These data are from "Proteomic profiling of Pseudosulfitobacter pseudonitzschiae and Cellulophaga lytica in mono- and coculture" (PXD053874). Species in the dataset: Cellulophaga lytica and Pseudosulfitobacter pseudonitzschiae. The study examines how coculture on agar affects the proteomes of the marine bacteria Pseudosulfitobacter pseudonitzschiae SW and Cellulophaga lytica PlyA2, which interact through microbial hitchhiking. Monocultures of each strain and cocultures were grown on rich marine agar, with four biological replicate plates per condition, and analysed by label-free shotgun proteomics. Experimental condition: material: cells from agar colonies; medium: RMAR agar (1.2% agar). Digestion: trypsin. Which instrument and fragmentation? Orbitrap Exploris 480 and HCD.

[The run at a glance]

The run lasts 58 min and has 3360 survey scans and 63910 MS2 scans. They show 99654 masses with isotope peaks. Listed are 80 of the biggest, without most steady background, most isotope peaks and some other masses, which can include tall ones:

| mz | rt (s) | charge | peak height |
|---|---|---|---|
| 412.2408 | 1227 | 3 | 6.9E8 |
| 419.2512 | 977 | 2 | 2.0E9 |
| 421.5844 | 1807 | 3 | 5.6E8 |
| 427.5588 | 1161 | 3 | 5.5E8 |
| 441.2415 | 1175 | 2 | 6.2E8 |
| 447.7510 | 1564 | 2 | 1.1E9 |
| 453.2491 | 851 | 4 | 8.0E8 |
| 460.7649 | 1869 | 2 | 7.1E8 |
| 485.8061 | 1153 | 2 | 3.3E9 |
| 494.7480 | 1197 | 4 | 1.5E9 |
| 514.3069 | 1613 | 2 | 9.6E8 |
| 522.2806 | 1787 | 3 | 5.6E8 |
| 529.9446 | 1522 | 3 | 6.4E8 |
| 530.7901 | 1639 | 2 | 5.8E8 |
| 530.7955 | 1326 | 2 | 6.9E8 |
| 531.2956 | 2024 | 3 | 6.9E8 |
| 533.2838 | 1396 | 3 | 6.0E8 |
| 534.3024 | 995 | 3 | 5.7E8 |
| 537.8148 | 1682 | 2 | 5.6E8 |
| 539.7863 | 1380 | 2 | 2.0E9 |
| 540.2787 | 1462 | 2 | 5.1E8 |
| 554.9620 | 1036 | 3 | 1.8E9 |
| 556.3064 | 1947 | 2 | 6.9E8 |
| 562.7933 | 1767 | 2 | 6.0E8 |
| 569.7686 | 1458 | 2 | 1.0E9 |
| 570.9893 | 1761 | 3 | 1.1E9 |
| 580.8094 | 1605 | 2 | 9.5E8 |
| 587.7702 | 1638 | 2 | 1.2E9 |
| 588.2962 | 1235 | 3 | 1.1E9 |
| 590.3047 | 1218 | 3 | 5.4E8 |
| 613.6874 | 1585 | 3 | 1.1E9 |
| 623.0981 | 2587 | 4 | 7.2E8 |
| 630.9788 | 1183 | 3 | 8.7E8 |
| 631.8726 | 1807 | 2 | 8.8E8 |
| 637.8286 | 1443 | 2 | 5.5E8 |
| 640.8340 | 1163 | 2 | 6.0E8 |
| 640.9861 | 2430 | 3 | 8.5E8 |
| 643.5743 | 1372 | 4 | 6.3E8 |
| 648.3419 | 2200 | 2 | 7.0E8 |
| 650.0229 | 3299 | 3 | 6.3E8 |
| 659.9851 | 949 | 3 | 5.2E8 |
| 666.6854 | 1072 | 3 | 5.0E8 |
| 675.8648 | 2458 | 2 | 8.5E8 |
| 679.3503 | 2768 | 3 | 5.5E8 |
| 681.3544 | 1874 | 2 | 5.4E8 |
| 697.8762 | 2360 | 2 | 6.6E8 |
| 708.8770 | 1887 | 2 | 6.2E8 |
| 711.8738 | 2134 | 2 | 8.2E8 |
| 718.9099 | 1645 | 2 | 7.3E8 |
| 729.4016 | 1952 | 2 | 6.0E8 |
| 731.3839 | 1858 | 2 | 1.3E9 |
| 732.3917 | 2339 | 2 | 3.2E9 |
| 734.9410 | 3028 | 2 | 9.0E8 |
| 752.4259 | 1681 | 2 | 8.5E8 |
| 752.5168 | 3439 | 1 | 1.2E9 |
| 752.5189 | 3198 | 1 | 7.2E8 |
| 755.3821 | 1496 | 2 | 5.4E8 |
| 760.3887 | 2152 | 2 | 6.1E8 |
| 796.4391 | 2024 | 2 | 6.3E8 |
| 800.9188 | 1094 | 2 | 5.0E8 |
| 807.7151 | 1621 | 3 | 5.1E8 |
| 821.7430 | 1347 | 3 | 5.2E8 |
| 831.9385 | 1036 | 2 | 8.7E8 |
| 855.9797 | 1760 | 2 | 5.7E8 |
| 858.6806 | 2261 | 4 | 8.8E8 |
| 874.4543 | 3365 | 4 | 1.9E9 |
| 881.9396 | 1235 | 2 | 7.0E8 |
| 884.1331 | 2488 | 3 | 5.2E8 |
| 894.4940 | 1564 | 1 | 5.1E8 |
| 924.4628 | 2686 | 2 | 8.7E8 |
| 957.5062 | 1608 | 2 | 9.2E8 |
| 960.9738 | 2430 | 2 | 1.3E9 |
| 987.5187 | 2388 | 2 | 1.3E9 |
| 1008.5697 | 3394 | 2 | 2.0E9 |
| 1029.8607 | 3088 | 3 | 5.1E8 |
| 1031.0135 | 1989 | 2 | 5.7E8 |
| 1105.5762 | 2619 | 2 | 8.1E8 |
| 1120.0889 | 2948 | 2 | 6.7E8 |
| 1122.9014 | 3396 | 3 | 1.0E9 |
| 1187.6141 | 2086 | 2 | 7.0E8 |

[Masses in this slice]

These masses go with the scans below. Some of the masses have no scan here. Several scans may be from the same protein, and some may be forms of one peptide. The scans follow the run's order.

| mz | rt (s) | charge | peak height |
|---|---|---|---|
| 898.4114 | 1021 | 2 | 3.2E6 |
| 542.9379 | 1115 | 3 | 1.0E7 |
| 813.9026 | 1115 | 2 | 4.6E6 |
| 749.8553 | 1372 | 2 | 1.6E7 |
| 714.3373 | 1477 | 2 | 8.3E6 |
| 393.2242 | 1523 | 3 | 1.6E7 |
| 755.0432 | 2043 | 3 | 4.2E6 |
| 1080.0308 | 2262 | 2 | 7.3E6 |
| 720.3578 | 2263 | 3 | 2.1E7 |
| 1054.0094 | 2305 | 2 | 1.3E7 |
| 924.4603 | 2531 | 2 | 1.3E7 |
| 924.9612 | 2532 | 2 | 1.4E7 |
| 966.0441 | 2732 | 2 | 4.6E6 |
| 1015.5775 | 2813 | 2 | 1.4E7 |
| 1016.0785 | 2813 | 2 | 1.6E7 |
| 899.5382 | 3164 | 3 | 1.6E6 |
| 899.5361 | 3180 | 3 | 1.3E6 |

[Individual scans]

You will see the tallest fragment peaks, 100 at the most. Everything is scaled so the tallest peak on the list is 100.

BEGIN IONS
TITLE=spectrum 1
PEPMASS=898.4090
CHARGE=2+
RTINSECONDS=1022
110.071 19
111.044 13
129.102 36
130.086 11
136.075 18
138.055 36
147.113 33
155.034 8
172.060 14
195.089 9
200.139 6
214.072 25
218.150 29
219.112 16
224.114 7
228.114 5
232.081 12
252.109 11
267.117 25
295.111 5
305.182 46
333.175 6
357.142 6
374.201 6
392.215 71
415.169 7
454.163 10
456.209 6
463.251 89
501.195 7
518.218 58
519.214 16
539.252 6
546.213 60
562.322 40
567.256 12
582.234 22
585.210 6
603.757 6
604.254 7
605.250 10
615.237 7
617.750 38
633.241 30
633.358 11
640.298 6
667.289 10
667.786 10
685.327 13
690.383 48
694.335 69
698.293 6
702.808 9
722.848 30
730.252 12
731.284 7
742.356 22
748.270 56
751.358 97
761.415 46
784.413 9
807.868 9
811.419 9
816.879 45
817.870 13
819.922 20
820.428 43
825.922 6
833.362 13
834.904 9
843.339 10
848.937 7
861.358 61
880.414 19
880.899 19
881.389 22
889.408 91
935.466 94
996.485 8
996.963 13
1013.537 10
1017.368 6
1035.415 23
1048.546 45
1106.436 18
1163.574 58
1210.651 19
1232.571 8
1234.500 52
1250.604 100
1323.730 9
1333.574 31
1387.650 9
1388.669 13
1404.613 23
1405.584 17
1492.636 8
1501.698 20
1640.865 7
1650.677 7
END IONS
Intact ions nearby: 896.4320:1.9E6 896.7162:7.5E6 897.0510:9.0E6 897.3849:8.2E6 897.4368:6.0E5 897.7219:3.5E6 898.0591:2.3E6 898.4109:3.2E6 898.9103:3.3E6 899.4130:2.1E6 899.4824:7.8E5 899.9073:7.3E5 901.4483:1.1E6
Peaks accounted for: 147.11 y1 | 218.15 y2 | 305.18 y3 | 392.22 y4 | 463.25 y5 | 562.32 y6 | 633.36 y7 | 690.38 y8 | 761.42 y9 | 935.47 y10 | 1048.55 y11 | 1163.57 y12 | 1250.60 y13 | 1387.65 y14 | 694.34 y14^2 | 722.85 y15^2 | 1501.70 y16 | 751.36 y16^2 | 816.88 y17^2 | 295.11 b2 | 546.21 b5 | 633.24 b6 | 748.27 b7 | 861.36 b8 | 1035.42 b9 | 1106.44 b10 | 582.23 b11^2 | 1234.50 b12 | 617.75 b12^2 | 1333.57 b13 | 667.29 b13^2 | 1404.61 b14 | 702.81 b14^2 | 129.10 y1-H2O | 130.09 y1-NH3 | 200.14 y2-H2O | 374.20 y4-H2O | 685.33 y14-H2O^2 | 742.36 y16-H2O^2 | 807.87 y17-H2O^2 | 615.24 b6-H2O | 843.34 b8-H2O | 267.12 a2 | 518.22 a5 | 605.25 a6 | 833.36 a8 | 889.41 p-H2O^2 | 195.09 internal GH | 252.11 internal GGH | 110.07 H immonium | 136.08 Y immonium | 667.79 b13^2 iso1
Peptide matches: {"YMGGHSDIC[+71.0371]AGAVASSAK": 0.90}

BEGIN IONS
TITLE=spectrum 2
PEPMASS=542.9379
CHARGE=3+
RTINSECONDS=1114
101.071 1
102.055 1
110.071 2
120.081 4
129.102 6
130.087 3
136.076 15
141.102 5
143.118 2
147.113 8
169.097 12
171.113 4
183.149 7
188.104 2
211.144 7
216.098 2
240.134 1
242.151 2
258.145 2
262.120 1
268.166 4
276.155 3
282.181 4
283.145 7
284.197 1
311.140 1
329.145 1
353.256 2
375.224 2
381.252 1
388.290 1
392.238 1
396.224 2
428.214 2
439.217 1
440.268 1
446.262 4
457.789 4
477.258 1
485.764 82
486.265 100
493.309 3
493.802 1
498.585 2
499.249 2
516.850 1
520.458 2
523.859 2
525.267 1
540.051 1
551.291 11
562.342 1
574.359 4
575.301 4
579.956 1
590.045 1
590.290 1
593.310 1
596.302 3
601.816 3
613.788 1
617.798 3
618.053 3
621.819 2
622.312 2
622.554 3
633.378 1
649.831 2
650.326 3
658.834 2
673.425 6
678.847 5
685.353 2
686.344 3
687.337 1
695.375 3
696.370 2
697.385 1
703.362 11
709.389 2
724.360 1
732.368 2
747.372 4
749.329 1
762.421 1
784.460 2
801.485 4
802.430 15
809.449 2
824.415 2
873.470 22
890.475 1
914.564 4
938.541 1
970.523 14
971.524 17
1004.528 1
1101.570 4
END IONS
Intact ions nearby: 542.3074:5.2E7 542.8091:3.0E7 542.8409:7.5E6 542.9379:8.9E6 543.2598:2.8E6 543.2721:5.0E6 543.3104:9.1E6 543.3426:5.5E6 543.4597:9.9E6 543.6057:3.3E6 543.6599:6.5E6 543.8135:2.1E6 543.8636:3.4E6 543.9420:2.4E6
Peaks accounted for: 147.11 y1 | 562.34 y4 | 633.38 y5 | 762.42 y6 | 890.48 y7 | 1004.53 y8 | 1101.57 y9 | 551.29 y9^2 | 601.82 y10^2 | 658.83 y11^2 | 732.37 y12^2 | 311.14 b2 | 129.10 y1-H2O | 130.09 y1-NH3 | 593.31 y10-NH3^2 | 649.83 y11-H2O^2 | 650.33 y11-NH3^2 | 283.15 a2 | 101.07 Q immonium | 102.06 E immonium | 120.08 F immonium | 136.08 Y immonium
Peptide matches: {"YFNTPNQEALC[+71.0371]KK": 0.90}
Likely interfering peptide: IPAVQEAVEK (2+, m/z 542.31): 211.14 b2 | 276.16 y2 | 282.18 b3 | 375.22 y3 | 381.25 b4 | 446.26 y4 | 575.30 y5 | 703.36 y6 | 709.39 b7 | 802.43 y7 | 873.47 y8 | 970.52 y9

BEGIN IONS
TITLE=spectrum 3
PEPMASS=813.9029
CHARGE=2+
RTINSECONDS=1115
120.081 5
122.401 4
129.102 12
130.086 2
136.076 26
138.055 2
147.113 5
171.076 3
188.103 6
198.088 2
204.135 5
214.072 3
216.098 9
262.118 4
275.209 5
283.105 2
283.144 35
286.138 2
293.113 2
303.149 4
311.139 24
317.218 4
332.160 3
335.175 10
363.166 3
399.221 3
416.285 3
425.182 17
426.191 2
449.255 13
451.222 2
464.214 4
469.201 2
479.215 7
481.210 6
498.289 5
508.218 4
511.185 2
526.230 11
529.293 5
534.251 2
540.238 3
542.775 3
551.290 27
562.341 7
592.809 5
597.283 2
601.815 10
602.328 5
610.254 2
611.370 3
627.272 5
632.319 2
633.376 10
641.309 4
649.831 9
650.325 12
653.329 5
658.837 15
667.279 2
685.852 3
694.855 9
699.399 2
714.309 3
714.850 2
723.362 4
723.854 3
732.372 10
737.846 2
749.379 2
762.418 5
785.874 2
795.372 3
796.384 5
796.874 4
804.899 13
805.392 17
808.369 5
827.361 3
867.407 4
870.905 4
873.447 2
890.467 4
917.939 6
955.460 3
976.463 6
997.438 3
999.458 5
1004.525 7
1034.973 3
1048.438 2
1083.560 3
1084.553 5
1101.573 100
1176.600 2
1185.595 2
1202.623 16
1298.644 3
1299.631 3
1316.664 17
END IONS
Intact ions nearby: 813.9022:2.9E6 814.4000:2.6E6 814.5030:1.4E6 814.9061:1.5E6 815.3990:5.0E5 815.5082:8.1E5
Same neutral mass as scan 2, in a different charge state and at about the same time. Shared peaks include scan 2's y5, y6, y8, y9, y9^2, y10^2, y11^2 and y12^2.
Peaks accounted for: 147.11 y1 | 275.21 y2 | 449.26 y3 | 562.34 y4 | 633.38 y5 | 762.42 y6 | 1004.53 y8 | 1101.57 y9 | 551.29 y9^2 | 1202.62 y10 | 601.82 y10^2 | 1316.66 y11 | 658.84 y11^2 | 732.37 y12^2 | 311.14 b2 | 425.18 b3 | 526.23 b4 | 129.10 y1-H2O | 130.09 y1-NH3 | 873.45 y7-NH3 | 1083.56 y9-H2O | 1084.55 y9-NH3 | 542.78 y9-NH3^2 | 1185.60 y10-NH3 | 592.81 y10-H2O^2 | 1298.64 y11-H2O | 1299.63 y11-NH3 | 649.83 y11-H2O^2 | 650.33 y11-NH3^2 | 723.36 y12-H2O^2 | 723.85 y12-NH3^2 | 508.22 b4-H2O | 1048.44 b9-NH3 | 283.14 a2 | 804.90 p-H2O^2 | 805.39 p-NH3^2 | 188.10 internal NT-CO | 198.09 internal NT-H2O | 216.10 internal NT | 262.12 internal FN | 303.15 internal C[+71.0371]K | 363.17 internal FNT | 469.20 internal PNQE | 540.24 internal PNQEA | 653.33 internal PNQEAL | 120.08 F immonium | 136.08 Y immonium
Peptide matches: {"YFNTPNQEALC[+71.0371]KK": 0.90}

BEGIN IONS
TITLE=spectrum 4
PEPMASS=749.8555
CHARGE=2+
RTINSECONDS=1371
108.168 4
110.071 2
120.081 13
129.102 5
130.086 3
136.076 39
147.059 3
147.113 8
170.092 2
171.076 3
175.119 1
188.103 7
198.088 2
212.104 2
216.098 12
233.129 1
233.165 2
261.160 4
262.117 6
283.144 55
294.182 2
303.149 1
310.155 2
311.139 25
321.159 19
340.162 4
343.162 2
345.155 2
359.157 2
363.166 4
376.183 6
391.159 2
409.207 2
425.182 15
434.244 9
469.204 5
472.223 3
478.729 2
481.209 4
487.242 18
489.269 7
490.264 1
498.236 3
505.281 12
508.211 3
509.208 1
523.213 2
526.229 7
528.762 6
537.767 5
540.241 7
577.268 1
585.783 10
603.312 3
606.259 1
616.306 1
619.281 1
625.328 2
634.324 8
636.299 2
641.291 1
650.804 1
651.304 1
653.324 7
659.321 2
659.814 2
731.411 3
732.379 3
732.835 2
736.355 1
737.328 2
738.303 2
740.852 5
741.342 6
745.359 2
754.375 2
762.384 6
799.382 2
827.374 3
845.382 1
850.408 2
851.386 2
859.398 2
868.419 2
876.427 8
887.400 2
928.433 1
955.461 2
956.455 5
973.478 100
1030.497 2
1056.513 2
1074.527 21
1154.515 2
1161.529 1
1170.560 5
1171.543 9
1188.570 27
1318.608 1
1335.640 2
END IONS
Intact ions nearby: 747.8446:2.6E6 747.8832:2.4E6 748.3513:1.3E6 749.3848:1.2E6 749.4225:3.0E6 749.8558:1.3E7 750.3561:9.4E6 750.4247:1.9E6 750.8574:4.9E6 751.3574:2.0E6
Relative to scan 3, the neutral mass is about 128.09 Da lighter. The peaks in common include that scan's b2, b3, b4 and y1. Moved by the same mass: scan 3's y3 to 321.16 (y2 here), y4 to 434.24 (y3 here), y5 to 505.28 (y4 here), y6 to 634.32 (y5 here), y8 to 876.43 (y7 here).
Peaks accounted for: 147.11 y1 | 321.16 y2 | 434.24 y3 | 505.28 y4 | 634.32 y5 | 762.38 y6 | 876.43 y7 | 973.48 y8 | 487.24 y8^2 | 1074.53 y9 | 537.77 y9^2 | 1188.57 y10 | 1335.64 y11 | 311.14 b2 | 425.18 b3 | 526.23 b4 | 737.33 b6 | 129.10 y1-H2O | 130.09 y1-NH3 | 303.15 y2-H2O | 745.36 y6-NH3 | 859.40 y7-NH3 | 955.46 y8-H2O | 956.46 y8-NH3 | 478.73 y8-NH3^2 | 1056.51 y9-H2O | 528.76 y9-H2O^2 | 1170.56 y10-H2O | 1171.54 y10-NH3 | 585.78 y10-H2O^2 | 1318.61 y11-NH3 | 659.32 y11-H2O^2 | 659.81 y11-NH3^2 | 509.21 b4-NH3 | 606.26 b5-NH3 | 1161.53 b10-NH3 | 283.14 a2 | 498.24 a4 | 740.85 p-H2O^2 | 741.34 p-NH3^2 | 188.10 internal NT-CO | 198.09 internal NT-H2O | 212.10 internal PN | 216.10 internal NT | 262.12 internal FN | 340.16 internal PNQ | 345.16 internal FNT-H2O | 363.17 internal FNT | 469.20 internal PNQE | 540.24 internal PNQEA | 653.32 internal PNQEAL | 120.08 F immonium | 136.08 Y immonium
Peptide matches: {"YFNTPNQEALC[+71.0371]K": 0.90}

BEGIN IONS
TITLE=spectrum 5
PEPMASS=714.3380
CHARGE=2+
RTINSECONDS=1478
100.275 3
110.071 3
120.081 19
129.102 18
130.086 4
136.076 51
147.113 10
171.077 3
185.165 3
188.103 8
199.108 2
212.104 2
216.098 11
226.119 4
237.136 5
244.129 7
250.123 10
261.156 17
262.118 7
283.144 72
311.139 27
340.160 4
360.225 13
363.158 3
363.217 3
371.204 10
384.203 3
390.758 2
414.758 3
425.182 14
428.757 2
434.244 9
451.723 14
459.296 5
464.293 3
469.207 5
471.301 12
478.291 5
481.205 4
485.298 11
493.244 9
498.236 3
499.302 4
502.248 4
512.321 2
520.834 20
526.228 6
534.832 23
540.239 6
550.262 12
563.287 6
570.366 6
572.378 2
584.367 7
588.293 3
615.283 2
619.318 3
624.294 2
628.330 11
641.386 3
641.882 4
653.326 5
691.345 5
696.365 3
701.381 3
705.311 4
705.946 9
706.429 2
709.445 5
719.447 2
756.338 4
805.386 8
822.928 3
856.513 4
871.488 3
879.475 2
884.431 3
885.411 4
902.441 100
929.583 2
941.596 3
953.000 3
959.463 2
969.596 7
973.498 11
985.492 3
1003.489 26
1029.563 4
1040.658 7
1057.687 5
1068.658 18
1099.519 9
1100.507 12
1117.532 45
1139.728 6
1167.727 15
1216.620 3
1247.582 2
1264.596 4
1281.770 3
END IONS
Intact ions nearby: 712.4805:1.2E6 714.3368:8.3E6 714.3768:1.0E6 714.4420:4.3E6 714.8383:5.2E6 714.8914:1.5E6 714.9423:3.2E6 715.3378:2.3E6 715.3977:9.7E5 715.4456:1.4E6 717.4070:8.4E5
Compared with scan 4, this peptide measures about 71.04 Da lighter. Shared peaks include that scan's b2, b3, b4 and y1. Shifted by that mass: that scan's y2 to 250.12, y4 to 434.24, y5 to 563.29, y6 to 691.35, y7 to 805.39.
Peaks accounted for: 147.11 y1 | 250.12 y2 | 434.24 y4 | 563.29 y5 | 691.35 y6 | 805.39 y7 | 902.44 y8 | 451.72 y8^2 | 1003.49 y9 | 502.25 y9^2 | 1117.53 y10 | 1264.60 y11 | 311.14 b2 | 425.18 b3 | 526.23 b4 | 129.10 y1-H2O | 130.09 y1-NH3 | 884.43 y8-H2O | 885.41 y8-NH3 | 493.24 y9-H2O^2 | 1099.52 y10-H2O | 1100.51 y10-NH3 | 550.26 y10-H2O^2 | 1247.58 y11-NH3 | 624.29 y11-NH3^2 | 283.14 a2 | 498.24 a4 | 188.10 internal NT-CO | 199.11 internal TP | 212.10 internal PN | 216.10 internal NT | 262.12 internal FN | 340.16 internal PNQ | 469.21 internal PNQE | 540.24 internal PNQEA | 653.33 internal PNQEAL | 120.08 F immonium | 136.08 Y immonium
Peptide matches: {"YFNTPNQEALCK": 0.90}

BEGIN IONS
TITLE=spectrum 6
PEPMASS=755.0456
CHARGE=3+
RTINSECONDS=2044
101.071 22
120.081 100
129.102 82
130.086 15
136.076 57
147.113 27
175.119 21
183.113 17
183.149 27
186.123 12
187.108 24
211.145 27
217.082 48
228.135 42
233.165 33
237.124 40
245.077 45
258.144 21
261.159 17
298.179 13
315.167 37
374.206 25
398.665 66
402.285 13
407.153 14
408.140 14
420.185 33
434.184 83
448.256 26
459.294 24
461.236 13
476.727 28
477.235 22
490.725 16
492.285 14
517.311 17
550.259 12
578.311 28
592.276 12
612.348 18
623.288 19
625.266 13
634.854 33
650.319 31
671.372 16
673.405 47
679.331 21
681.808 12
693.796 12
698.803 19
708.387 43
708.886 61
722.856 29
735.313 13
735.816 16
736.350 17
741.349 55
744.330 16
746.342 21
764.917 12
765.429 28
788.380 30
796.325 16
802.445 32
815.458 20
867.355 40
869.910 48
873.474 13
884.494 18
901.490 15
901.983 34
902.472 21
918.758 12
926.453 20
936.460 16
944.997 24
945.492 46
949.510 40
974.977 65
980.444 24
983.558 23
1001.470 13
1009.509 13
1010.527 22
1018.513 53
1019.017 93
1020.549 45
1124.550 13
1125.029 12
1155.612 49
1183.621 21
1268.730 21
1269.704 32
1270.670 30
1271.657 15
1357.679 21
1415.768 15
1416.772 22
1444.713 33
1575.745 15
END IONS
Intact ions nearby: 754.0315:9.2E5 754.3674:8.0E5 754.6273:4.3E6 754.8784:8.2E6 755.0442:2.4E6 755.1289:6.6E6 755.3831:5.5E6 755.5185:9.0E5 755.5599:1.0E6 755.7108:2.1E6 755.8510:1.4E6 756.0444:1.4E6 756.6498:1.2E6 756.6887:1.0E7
Peaks accounted for: 175.12 y1 | 402.29 y3 | 517.31 y4 | 673.41 y6 | 802.45 y7 | 949.51 y8 | 1020.55 y9 | 1183.62 y10 | 1357.68 y12 | 1444.71 y13 | 722.86 y13^2 | 1575.75 y14 | 788.38 y14^2 | 869.91 y15^2 | 926.45 y16^2 | 974.98 y17^2 | 679.33 y18^3 | 228.14 b3 | 315.17 b4 | 101.07 a2 | 258.14 internal AVS | 298.18 internal SPL | 374.21 internal PLY | 120.08 F immonium | 136.08 Y immonium
Peptide matches: {"GAVSPLYMSSSYAFEGVDVKR": 0.99}
Likely interfering peptide: DENGKDHAIFSGDTLFLGDVGRPDLAQK (4+, m/z 754.63): 147.11 y1 | 245.08 b2 | 459.29 y4 | 671.37 y6 | 796.33 b7 | 884.49 y8 | 980.44 b9 | 1155.61 y11 | 1415.77 y13

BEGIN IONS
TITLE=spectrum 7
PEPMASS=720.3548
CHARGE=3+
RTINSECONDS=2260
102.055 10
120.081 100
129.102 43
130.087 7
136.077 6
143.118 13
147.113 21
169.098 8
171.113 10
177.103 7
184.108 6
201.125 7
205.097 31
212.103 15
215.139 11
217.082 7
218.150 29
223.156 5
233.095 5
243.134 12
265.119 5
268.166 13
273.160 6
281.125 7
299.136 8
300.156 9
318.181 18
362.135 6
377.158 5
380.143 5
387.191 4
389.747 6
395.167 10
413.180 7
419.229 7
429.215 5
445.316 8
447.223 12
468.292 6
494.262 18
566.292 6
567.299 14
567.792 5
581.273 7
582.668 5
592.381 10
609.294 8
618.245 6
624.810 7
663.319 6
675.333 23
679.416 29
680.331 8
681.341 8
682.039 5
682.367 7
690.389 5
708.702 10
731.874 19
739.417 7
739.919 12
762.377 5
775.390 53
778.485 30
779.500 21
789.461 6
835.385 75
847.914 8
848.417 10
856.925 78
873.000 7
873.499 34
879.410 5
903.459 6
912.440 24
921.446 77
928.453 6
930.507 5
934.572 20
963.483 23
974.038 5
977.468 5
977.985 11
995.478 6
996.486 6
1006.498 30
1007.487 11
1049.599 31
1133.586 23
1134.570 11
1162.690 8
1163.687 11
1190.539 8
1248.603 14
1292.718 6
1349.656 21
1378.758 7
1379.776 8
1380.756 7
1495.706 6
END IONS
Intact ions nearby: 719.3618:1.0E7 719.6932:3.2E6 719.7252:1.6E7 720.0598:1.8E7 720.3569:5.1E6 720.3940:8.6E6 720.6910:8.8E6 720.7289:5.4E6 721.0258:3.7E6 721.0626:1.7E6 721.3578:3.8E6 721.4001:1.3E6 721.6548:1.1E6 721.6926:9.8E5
Peaks accounted for: 147.11 y1 | 218.15 y2 | 494.26 y4 | 609.29 y5 | 835.39 y7 | 963.48 y8 | 1133.59 y10 | 567.30 y10^2 | 1248.60 y11 | 624.81 y11^2 | 1349.66 y12 | 675.33 y12^2 | 731.87 y13^2 | 775.39 y14^2 | 856.93 y15^2 | 921.45 y16^2 | 977.99 y17^2 | 1006.50 y18^2 | 205.10 b2 | 318.18 b3 | 447.22 b4 | 129.10 y1-H2O | 130.09 y1-NH3 | 201.13 y2-NH3 | 847.91 y15-H2O^2 | 848.42 y15-NH3^2 | 912.44 y16-H2O^2 | 429.22 b4-H2O | 177.10 a2 | 419.23 a4 | 143.12 internal GI-CO | 171.11 internal GI | 215.14 internal LT | 217.08 internal TD | 243.13 internal IE | 300.16 internal GIE | 362.14 internal EYS-H2O | 380.14 internal EYS | 618.25 internal PEDFE | 102.06 E immonium | 120.08 F immonium | 136.08 Y immonium
Peptide matches: {"FGIEYSLTDGLKPEDFEAK": 0.99}
Likely interfering peptide: NPSNPAVVSEIDGVVSFGKIK (3+, m/z 719.72): 212.10 b2 | 299.14 b3 | 413.18 b4 | 445.32 y4 | 592.38 y5 | 679.42 y6 | 778.49 y7 | 934.57 y9 | 995.48 b10 | 1049.60 y10 | 1162.69 y11 | 1378.76 y13

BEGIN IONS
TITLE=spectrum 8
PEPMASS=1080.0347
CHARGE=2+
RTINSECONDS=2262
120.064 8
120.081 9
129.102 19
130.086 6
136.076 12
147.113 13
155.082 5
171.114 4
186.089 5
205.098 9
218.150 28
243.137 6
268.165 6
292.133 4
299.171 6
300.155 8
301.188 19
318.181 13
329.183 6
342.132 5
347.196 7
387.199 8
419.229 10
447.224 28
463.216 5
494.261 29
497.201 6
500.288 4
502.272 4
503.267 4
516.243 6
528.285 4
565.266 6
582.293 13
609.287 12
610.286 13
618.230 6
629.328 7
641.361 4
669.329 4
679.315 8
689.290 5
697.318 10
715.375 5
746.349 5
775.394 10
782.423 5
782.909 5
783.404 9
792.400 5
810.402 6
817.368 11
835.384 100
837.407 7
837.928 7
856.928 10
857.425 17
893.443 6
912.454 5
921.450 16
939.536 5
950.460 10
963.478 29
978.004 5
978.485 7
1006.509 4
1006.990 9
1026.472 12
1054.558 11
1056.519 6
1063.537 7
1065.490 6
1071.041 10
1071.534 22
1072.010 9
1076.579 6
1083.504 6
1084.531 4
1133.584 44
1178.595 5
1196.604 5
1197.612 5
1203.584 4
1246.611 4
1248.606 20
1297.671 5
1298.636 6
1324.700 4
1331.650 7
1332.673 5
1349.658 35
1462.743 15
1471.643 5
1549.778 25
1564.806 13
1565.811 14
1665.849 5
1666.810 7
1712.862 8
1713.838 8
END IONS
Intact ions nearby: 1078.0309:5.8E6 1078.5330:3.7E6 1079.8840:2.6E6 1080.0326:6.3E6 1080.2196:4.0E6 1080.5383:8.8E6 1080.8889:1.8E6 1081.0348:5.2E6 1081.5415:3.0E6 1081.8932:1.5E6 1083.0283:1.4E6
Same neutral mass as scan 7, at another charge and at about the same time. Recurring here: scan 7's y10, y11, y12, y14^2, y15^2, y16^2, y17^2 and y18^2.
Peaks accounted for: 147.11 y1 | 218.15 y2 | 347.20 y3 | 494.26 y4 | 609.29 y5 | 835.38 y7 | 963.48 y8 | 1076.58 y9 | 1133.58 y10 | 1248.61 y11 | 1349.66 y12 | 1462.74 y13 | 1549.78 y14 | 775.39 y14^2 | 1712.86 y15 | 856.93 y15^2 | 921.45 y16^2 | 978.00 y17^2 | 1006.51 y18^2 | 205.10 b2 | 318.18 b3 | 447.22 b4 | 610.29 b5 | 697.32 b6 | 810.40 b7 | 1026.47 b9 | 1083.50 b10 | 1196.60 b11 | 1324.70 b12 | 1006.99 b18^2 | 129.10 y1-H2O | 130.09 y1-NH3 | 329.18 y3-H2O | 817.37 y7-H2O | 1331.65 y12-H2O | 912.45 y16-H2O^2 | 679.32 b6-H2O | 792.40 b7-H2O | 893.44 b8-H2O | 1065.49 b10-H2O | 1178.60 b11-H2O | 419.23 a4 | 582.29 a5 | 669.33 a6 | 1071.04 p-H2O^2 | 1071.53 p-NH3^2 | 171.11 internal GI | 243.14 internal IE | 300.16 internal GIE | 342.13 internal PED | 463.22 internal GIEY | 120.08 F immonium | 136.08 Y immonium | 857.43 y15^2 iso1 | 1197.61 b11 iso1
Peptide matches: {"FGIEYSLTDGLKPEDFEAK": 0.99}
Likely interfering peptide: NAIKVDNALDYQTNIPGIYAIGDVNTYPGK (3+, m/z 1079.89): 186.09 b2 | 299.17 b3 | 301.19 y3 | 641.36 b6 | 950.46 y9 | 1054.56 b10 | 1063.54 y10 | 1564.81 y15

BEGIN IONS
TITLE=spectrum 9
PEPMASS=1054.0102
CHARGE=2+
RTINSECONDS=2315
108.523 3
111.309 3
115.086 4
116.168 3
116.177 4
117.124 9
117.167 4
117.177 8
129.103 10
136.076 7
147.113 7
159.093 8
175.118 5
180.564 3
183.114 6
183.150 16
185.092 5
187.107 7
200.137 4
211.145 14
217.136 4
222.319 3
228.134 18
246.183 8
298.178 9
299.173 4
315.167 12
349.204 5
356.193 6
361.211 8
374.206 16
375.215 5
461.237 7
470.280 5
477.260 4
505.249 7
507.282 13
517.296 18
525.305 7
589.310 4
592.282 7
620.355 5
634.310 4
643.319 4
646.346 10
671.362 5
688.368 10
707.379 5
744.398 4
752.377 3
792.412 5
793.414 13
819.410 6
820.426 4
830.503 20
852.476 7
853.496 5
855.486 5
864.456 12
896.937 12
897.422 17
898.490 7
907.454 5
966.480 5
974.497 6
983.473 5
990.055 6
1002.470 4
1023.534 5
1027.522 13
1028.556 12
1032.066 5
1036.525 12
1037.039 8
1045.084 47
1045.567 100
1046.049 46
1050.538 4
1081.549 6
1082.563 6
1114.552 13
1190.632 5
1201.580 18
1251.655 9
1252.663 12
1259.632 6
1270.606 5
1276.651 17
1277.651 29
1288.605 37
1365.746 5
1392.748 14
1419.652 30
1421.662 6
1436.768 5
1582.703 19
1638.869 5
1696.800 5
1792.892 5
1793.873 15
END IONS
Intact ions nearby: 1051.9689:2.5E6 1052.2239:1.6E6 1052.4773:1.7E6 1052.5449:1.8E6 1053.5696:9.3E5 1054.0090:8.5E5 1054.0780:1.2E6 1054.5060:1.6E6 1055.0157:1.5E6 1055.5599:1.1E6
Relative to scan 6, the neutral mass is about 156.11 Da lighter. Recurring here: that scan's b3 and b4. Shifted by that mass: that scan's y3 to 246.18 (y2 here), y4 to 361.21 (y3 here), y6 to 517.30 (y5 here), y7 to 646.35 (y6 here), y8 to 793.41 (y7 here).
Peaks accounted for: 147.11 y1 | 246.18 y2 | 361.21 y3 | 517.30 y5 | 646.35 y6 | 793.41 y7 | 864.46 y8 | 1027.52 y9 | 1114.55 y10 | 1201.58 y11 | 1288.61 y12 | 1419.65 y13 | 1582.70 y14 | 896.94 y16^2 | 228.13 b3 | 315.17 b4 | 525.31 b6 | 688.37 b7 | 819.41 b8 | 129.10 y1-H2O | 592.28 y11-H2O^2 | 1270.61 y12-H2O | 200.14 a3 | 298.18 internal SPL | 374.21 internal PLY | 505.25 internal PLYM | 136.08 Y immonium
Peptide matches: {"GAVSPLYMSSSYAFEGVDVK": 0.99}

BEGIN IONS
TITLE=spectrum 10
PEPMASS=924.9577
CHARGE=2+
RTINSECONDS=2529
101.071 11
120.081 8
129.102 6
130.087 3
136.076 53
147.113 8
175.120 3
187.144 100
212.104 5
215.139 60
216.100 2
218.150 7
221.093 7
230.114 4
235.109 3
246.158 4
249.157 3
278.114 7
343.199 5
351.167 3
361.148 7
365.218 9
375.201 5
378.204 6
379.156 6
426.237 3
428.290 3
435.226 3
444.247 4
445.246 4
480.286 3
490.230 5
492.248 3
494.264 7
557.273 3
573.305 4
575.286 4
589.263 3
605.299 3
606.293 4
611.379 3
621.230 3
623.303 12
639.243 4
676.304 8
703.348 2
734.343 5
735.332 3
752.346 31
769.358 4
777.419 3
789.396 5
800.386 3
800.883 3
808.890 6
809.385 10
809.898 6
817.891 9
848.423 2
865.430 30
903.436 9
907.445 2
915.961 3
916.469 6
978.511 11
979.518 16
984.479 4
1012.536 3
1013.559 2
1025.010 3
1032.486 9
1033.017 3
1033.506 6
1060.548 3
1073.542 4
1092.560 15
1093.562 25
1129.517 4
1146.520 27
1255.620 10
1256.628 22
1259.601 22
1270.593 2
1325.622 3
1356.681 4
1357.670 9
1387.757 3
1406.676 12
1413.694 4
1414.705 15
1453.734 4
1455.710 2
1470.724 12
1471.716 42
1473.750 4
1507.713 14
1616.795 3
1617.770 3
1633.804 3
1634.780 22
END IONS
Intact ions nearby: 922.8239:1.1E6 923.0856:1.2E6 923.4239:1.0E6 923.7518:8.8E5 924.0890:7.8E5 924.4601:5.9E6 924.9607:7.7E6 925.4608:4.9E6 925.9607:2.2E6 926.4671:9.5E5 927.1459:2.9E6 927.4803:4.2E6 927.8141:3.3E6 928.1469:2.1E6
Peaks accounted for: 147.11 y1 | 218.15 y2 | 365.22 y3 | 494.26 y4 | 623.30 y5 | 752.35 y6 | 865.43 y7 | 978.51 y8 | 1092.56 y9 | 1255.62 y10 | 1356.68 y11 | 1413.69 y12 | 1470.72 y13 | 1633.80 y14 | 215.14 b2 | 378.20 b3 | 435.23 b4 | 492.25 b5 | 129.10 y1-H2O | 130.09 y1-NH3 | 605.30 y5-H2O | 734.34 y6-H2O | 735.33 y6-NH3 | 808.89 y14-NH3^2 | 575.29 b6-H2O | 187.14 a2 | 915.96 p-NH3^2 | 216.10 internal GGT | 221.09 internal YG | 278.11 internal YN | 120.08 F immonium | 136.08 Y immonium | 809.39 y14-NH3^2 iso1 | 916.47 p-NH3^2 iso1 | 979.52 y8 iso1 | 1093.56 y9 iso1 | 1256.63 y10 iso1 | 1414.71 y12 iso1 | 1471.72 y13 iso1
Peptide matches: {"TLYGGTYNLIEEEFAK with an M+1 precursor": 0.85, "TLYGGTYN(+0.98)LIEEEFAK": 0.10}
Deamidation and a 13C precursor both add about 1 Da.

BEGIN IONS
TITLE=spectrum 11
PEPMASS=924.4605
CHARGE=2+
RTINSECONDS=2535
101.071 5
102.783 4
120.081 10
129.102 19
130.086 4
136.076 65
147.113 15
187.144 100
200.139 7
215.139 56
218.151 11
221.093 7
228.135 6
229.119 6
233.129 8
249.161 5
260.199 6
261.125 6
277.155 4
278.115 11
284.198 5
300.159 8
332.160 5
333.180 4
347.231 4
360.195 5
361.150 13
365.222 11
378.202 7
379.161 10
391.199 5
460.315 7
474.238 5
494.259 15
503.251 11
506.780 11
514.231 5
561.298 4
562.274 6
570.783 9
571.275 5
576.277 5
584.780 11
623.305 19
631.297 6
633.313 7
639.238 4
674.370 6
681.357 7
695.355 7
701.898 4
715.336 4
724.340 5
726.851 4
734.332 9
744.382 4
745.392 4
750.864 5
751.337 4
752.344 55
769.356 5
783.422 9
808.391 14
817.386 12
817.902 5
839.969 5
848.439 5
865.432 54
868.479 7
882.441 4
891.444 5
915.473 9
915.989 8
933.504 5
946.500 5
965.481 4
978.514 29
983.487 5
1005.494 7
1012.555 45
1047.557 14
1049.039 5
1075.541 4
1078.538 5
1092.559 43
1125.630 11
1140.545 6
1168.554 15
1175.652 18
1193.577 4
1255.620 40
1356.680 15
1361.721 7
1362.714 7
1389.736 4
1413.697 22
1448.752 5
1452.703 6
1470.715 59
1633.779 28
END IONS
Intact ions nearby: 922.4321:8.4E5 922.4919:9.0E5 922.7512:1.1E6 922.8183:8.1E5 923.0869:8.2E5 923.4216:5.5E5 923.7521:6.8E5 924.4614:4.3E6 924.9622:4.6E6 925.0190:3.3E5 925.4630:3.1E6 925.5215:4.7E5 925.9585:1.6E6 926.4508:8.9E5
Peaks accounted for: 147.11 y1 | 218.15 y2 | 365.22 y3 | 494.26 y4 | 623.31 y5 | 752.34 y6 | 865.43 y7 | 978.51 y8 | 1092.56 y9 | 1255.62 y10 | 1356.68 y11 | 1413.70 y12 | 1470.72 y13 | 1633.78 y14 | 817.39 y14^2 | 215.14 b2 | 378.20 b3 | 983.49 b9 | 129.10 y1-H2O | 130.09 y1-NH3 | 200.14 y2-H2O | 734.33 y6-H2O | 1075.54 y9-NH3 | 1452.70 y13-H2O | 726.85 y13-H2O^2 | 808.39 y14-H2O^2 | 360.20 b3-H2O | 474.24 b5-H2O | 965.48 b9-H2O | 187.14 a2 | 221.09 internal YG | 228.14 internal NL | 249.16 internal LY-CO | 277.16 internal LY | 278.12 internal YN | 361.15 internal TYN-H2O | 379.16 internal TYN | 391.20 internal YNL | 120.08 F immonium | 136.08 Y immonium
Peptide matches: {"TLYGGTYNLIEEEFAK": 0.99}
Likely interfering peptide: IGLYNIKTELEDLSLK (2+, m/z 925.02): 260.20 y2 | 284.20 b3 | 347.23 y3 | 460.32 y4 | 1047.56 y9 | 1175.65 y10 | 1389.74 b12

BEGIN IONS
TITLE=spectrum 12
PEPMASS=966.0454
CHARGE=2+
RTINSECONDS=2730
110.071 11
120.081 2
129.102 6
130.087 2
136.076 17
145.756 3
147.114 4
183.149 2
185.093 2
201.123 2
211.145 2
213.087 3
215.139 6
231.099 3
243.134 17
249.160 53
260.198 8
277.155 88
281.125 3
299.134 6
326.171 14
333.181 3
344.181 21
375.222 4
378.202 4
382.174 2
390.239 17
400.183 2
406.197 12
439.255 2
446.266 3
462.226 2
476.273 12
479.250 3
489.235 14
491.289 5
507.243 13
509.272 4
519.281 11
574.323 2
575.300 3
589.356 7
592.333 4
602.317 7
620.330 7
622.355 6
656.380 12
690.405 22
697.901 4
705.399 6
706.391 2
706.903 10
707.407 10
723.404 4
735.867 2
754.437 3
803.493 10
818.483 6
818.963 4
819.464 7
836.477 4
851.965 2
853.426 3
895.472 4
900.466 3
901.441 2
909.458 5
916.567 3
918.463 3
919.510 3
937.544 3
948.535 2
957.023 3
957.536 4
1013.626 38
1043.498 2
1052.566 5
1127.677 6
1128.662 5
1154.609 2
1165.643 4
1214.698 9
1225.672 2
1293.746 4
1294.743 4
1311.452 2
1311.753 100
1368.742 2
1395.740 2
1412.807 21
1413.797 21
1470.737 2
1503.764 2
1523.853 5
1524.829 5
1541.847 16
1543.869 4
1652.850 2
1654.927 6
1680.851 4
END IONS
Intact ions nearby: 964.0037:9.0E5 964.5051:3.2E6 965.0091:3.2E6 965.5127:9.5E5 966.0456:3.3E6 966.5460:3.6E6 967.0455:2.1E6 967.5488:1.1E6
Peaks accounted for: 147.11 y1 | 260.20 y2 | 375.22 y3 | 476.27 y4 | 589.36 y5 | 690.41 y6 | 803.49 y7 | 916.57 y8 | 1013.63 y9 | 1127.68 y10 | 1214.70 y11 | 1311.75 y12 | 656.38 y12^2 | 1412.81 y13 | 706.90 y13^2 | 1541.85 y14 | 1654.93 y15 | 277.16 b2 | 390.24 b3 | 519.28 b4 | 620.33 b5 | 918.46 b8 | 129.10 y1-H2O | 130.09 y1-NH3 | 1293.75 y12-H2O | 1294.74 y12-NH3 | 697.90 y13-H2O^2 | 1523.85 y14-H2O | 1524.83 y14-NH3 | 818.96 y15-H2O^2 | 819.46 y15-NH3^2 | 602.32 b5-H2O | 901.44 b8-NH3 | 249.16 a2 | 491.29 a4 | 592.33 a5 | 957.54 p-NH3^2 | 183.15 internal PL-CO | 185.09 internal PS | 211.15 internal PL | 213.09 internal ET-H2O | 215.14 internal LT | 231.10 internal ET | 243.13 internal IE | 281.13 internal PSN-H2O | 299.13 internal PSN | 326.17 internal IET-H2O | 344.18 internal IET | 400.18 internal TPSN | 406.20 internal YIE | 507.24 internal YIET | 509.27 internal PSNPL | 622.36 internal PSNPLL | 136.08 Y immonium | 707.41 y13^2 iso1
Peptide matches: {"IYIETPSNPLLTITDLK": 0.99}

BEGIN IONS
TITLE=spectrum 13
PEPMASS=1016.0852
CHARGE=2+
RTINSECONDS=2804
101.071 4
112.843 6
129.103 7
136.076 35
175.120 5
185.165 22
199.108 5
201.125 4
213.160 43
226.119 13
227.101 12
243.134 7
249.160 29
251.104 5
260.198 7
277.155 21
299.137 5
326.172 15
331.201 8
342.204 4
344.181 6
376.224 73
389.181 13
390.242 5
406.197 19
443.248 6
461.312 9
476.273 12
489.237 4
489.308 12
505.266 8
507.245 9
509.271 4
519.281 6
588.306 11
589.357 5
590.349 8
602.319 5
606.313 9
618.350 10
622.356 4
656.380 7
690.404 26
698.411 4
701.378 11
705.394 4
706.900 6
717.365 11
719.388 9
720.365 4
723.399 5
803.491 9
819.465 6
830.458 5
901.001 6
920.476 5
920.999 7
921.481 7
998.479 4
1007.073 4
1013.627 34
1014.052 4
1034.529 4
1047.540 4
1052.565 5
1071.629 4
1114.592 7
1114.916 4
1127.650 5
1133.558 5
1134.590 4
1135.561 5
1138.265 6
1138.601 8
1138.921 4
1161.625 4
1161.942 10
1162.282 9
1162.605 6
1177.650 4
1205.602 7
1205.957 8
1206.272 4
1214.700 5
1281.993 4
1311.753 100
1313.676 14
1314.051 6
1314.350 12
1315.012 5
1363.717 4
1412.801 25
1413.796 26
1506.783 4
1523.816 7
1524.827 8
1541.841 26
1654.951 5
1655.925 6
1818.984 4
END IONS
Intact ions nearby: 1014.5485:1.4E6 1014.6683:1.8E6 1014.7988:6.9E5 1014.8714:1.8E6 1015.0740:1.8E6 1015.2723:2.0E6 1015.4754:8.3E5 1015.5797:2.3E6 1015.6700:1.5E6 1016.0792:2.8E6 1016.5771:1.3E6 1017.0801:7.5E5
Peaks accounted for: 260.20 y2 | 476.27 y4 | 589.36 y5 | 690.40 y6 | 803.49 y7 | 1013.63 y9 | 1214.70 y11 | 1311.75 y12 | 656.38 y12^2 | 1412.80 y13 | 706.90 y13^2 | 1541.84 y14 | 213.16 b2 | 376.22 b3 | 489.31 b4 | 618.35 b5 | 1655.93 b15 | 129.10 y1-H2O | 1524.83 y14-NH3 | 185.17 a2 | 461.31 a4 | 1007.07 p-NH3^2 | 199.11 internal TP | 243.13 internal IE | 249.16 internal IY-CO | 277.16 internal IY | 299.14 internal PSN | 326.17 internal IET-H2O | 344.18 internal IET | 390.24 internal IYI | 406.20 internal YIE | 443.25 internal ITDL | 507.25 internal YIET | 509.27 internal PSNPL | 519.28 internal IYIE | 622.36 internal PSNPLL | 136.08 Y immonium | 1413.80 y13 iso1
Peptide matches: {"VIYIETPSNPLLTITDLK with an M+1 precursor": 0.90}

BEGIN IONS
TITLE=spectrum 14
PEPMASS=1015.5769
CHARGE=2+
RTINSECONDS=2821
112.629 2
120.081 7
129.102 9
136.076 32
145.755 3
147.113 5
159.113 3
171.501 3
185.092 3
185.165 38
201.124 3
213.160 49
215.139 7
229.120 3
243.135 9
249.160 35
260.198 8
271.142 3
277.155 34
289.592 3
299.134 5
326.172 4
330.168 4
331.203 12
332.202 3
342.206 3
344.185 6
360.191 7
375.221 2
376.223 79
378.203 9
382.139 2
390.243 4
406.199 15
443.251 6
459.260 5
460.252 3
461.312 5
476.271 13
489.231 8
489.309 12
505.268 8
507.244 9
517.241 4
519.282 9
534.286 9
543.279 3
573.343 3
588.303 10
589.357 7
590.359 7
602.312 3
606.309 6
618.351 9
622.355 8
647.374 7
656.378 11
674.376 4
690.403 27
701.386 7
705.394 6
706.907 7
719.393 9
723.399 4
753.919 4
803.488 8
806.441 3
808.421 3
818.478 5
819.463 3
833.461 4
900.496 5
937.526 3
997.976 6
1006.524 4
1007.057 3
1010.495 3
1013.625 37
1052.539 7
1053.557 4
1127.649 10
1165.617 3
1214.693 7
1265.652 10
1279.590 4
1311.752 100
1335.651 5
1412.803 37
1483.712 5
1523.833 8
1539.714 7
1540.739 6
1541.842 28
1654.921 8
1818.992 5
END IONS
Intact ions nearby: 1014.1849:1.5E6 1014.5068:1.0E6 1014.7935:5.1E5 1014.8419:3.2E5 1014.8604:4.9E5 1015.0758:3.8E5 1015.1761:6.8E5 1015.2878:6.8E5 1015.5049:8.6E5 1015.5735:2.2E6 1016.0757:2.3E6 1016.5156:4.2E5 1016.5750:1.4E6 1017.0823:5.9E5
Compared with scan 12, the neutral mass is about 99.06 Da heavier. Shared peaks include that scan's y9, y11, y12, y12^2, y13, y13^2, y14 and y15. Moved by the same mass: that scan's b2 to 376.22 (b3 here), b3 to 489.31 (b4 here), b4 to 618.35 (b5 here), b5 to 719.39 (b6 here).
Peaks accounted for: 147.11 y1 | 260.20 y2 | 375.22 y3 | 476.27 y4 | 589.36 y5 | 690.40 y6 | 803.49 y7 | 1013.63 y9 | 1214.69 y11 | 1311.75 y12 | 656.38 y12^2 | 1412.80 y13 | 706.91 y13^2 | 1541.84 y14 | 1654.92 y15 | 213.16 b2 | 376.22 b3 | 489.31 b4 | 618.35 b5 | 719.39 b6 | 129.10 y1-H2O | 647.37 y12-H2O^2 | 1523.83 y14-H2O | 819.46 y15-NH3^2 | 900.50 y16-H2O^2 | 701.39 b6-H2O | 185.17 a2 | 461.31 a4 | 590.36 a5 | 1007.06 p-NH3^2 | 185.09 internal PS | 201.12 internal DL-CO | 215.14 internal LT | 229.12 internal DL | 243.14 internal IE | 249.16 internal IY-CO | 277.16 internal IY | 299.13 internal PSN | 330.17 internal ITD | 406.20 internal YIE | 443.25 internal ITDL | 507.24 internal YIET | 519.28 internal IYIE | 622.36 internal PSNPLL | 136.08 Y immonium
Peptide matches: {"VIYIETPSNPLLTITDLK": 0.99}

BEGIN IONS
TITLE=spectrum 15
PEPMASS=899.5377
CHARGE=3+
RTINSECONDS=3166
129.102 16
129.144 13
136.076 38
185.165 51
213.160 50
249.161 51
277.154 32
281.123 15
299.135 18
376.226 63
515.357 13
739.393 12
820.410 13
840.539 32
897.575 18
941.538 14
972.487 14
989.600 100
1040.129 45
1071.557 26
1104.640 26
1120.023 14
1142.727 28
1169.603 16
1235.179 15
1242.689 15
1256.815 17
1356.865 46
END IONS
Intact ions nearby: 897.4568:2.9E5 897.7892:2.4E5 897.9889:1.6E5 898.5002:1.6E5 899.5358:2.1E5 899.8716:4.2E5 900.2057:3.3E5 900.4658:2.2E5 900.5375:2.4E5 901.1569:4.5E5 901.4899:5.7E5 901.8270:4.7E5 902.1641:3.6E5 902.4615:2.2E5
Relative to scan 14, this peptide measures about 666.45 Da heavier. Shared peaks include that scan's b2 and b3. Shifted by that mass, divided by the ion's charge: that scan's y4 to 1142.73 (y11 here), y6 to 1356.87 (y13 here), y12^2 to 989.60 (y19^2 here), y13^2 to 1040.13 (y20^2 here).
Peaks accounted for: 515.36 y5 | 1142.73 y11 | 1356.87 y13 | 840.54 y16^2 | 897.58 y17^2 | 989.60 y19^2 | 1040.13 y20^2 | 1104.64 y21^2 | 213.16 b2 | 376.23 b3 | 129.10 y1-H2O | 185.17 a2 | 249.16 internal IY-CO | 277.15 internal IY | 281.12 internal PSN-H2O | 299.14 internal PSN | 136.08 Y immonium
Peptide matches: {"VIYIETPSNPLLTITDLKAVALLAK": 0.90}

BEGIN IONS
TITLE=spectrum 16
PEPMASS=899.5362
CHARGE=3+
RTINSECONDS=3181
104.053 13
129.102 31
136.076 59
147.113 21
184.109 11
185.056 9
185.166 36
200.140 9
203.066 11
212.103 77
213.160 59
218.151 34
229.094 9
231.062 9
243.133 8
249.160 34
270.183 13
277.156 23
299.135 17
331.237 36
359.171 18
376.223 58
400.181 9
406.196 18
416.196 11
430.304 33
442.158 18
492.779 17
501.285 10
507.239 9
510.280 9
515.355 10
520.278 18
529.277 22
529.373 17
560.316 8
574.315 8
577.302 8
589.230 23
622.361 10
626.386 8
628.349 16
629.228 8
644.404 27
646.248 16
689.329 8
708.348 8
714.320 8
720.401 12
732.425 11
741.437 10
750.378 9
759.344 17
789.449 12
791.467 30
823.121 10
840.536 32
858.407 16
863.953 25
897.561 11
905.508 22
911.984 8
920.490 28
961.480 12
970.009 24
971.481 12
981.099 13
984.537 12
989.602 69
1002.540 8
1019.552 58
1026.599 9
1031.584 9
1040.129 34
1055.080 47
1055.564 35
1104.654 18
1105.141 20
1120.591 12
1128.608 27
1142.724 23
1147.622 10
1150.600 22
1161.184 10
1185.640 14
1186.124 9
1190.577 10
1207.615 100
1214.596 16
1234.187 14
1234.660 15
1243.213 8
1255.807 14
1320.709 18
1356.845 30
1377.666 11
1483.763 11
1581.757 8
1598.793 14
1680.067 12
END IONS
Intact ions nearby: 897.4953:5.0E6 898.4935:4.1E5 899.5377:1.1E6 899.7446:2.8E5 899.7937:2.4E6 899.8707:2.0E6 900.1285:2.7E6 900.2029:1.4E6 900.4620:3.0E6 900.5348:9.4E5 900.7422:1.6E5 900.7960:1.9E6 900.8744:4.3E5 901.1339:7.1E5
Same precursor as scan 15 and at about the same time. Shared peaks include scan 15's y5, y11, y13, y16^2, y17^2, y19^2, y20^2 and y21^2.
Peaks accounted for: 147.11 y1 | 218.15 y2 | 331.24 y3 | 515.36 y5 | 1142.72 y11 | 1255.81 y12 | 1356.85 y13 | 1680.07 y16 | 840.54 y16^2 | 897.56 y17^2 | 989.60 y19^2 | 1040.13 y20^2 | 1104.65 y21^2 | 1161.18 y22^2 | 213.16 b2 | 376.22 b3 | 129.10 y1-H2O | 200.14 y2-H2O | 981.10 y19-NH3^2 | 185.17 a2 | 299.14 internal PSN | 400.18 internal TPSN | 406.20 internal YIE | 622.36 internal PSNPLL | 136.08 Y immonium
Peptide matches: {"VIYIETPSNPLLTITDLKAVALLAK": 0.99}

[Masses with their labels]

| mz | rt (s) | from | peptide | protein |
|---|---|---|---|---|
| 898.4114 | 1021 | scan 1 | YMGGHSDIC[+71.0371]AGAVASSAK | Cys/Met metabolism pyridoxal-phosphate-dependent protein (F0RE07) |
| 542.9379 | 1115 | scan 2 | YFNTPNQEALC[+71.0371]KK | Cys/Met metabolism pyridoxal-phosphate-dependent protein (F0RE07) |
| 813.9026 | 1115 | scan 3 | YFNTPNQEALC[+71.0371]KK | Cys/Met metabolism pyridoxal-phosphate-dependent protein (F0RE07) |
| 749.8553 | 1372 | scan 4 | YFNTPNQEALC[+71.0371]K | Cys/Met metabolism pyridoxal-phosphate-dependent protein (F0RE07) |
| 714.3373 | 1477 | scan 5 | YFNTPNQEALCK | Cys/Met metabolism pyridoxal-phosphate-dependent protein (F0RE07) |
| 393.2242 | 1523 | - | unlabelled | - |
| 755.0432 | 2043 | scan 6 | GAVSPLYMSSSYAFEGVDVKR | Cys/Met metabolism pyridoxal-phosphate-dependent protein (F0RE07) |
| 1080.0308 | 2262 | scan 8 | FGIEYSLTDGLKPEDFEAK | Cys/Met metabolism pyridoxal-phosphate-dependent protein (F0RE07) |
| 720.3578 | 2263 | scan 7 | FGIEYSLTDGLKPEDFEAK | Cys/Met metabolism pyridoxal-phosphate-dependent protein (F0RE07) |
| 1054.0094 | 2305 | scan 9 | GAVSPLYMSSSYAFEGVDVK | Cys/Met metabolism pyridoxal-phosphate-dependent protein (F0RE07) |
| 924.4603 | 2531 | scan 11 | TLYGGTYNLIEEEFAK | Cys/Met metabolism pyridoxal-phosphate-dependent protein (F0RE07) |
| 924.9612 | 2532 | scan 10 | TLYGGTYNLIEEEFAK with an M+1 precursor | Cys/Met metabolism pyridoxal-phosphate-dependent protein (F0RE07) |
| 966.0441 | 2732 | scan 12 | IYIETPSNPLLTITDLK | Cys/Met metabolism pyridoxal-phosphate-dependent protein (F0RE07) |
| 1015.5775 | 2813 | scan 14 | VIYIETPSNPLLTITDLK | Cys/Met metabolism pyridoxal-phosphate-dependent protein (F0RE07) |
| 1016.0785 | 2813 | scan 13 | VIYIETPSNPLLTITDLK with an M+1 precursor | Cys/Met metabolism pyridoxal-phosphate-dependent protein (F0RE07) |
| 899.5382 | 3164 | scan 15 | VIYIETPSNPLLTITDLKAVALLAK | Cys/Met metabolism pyridoxal-phosphate-dependent protein (F0RE07) |
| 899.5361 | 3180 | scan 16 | VIYIETPSNPLLTITDLKAVALLAK | Cys/Met metabolism pyridoxal-phosphate-dependent protein (F0RE07) |

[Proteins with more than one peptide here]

- Scans 1, 2, 3, 4, 5, 6, 7, 8, 9, 10, 11, 12, 13, 14, 15 and 16: 10 peptides of Cys/Met metabolism pyridoxal-phosphate-dependent protein (Celly_3145, F0RE07). These scans cover residues 25-45, 49-61, 100-134, 141-165 and 200-217 of its 383 residues.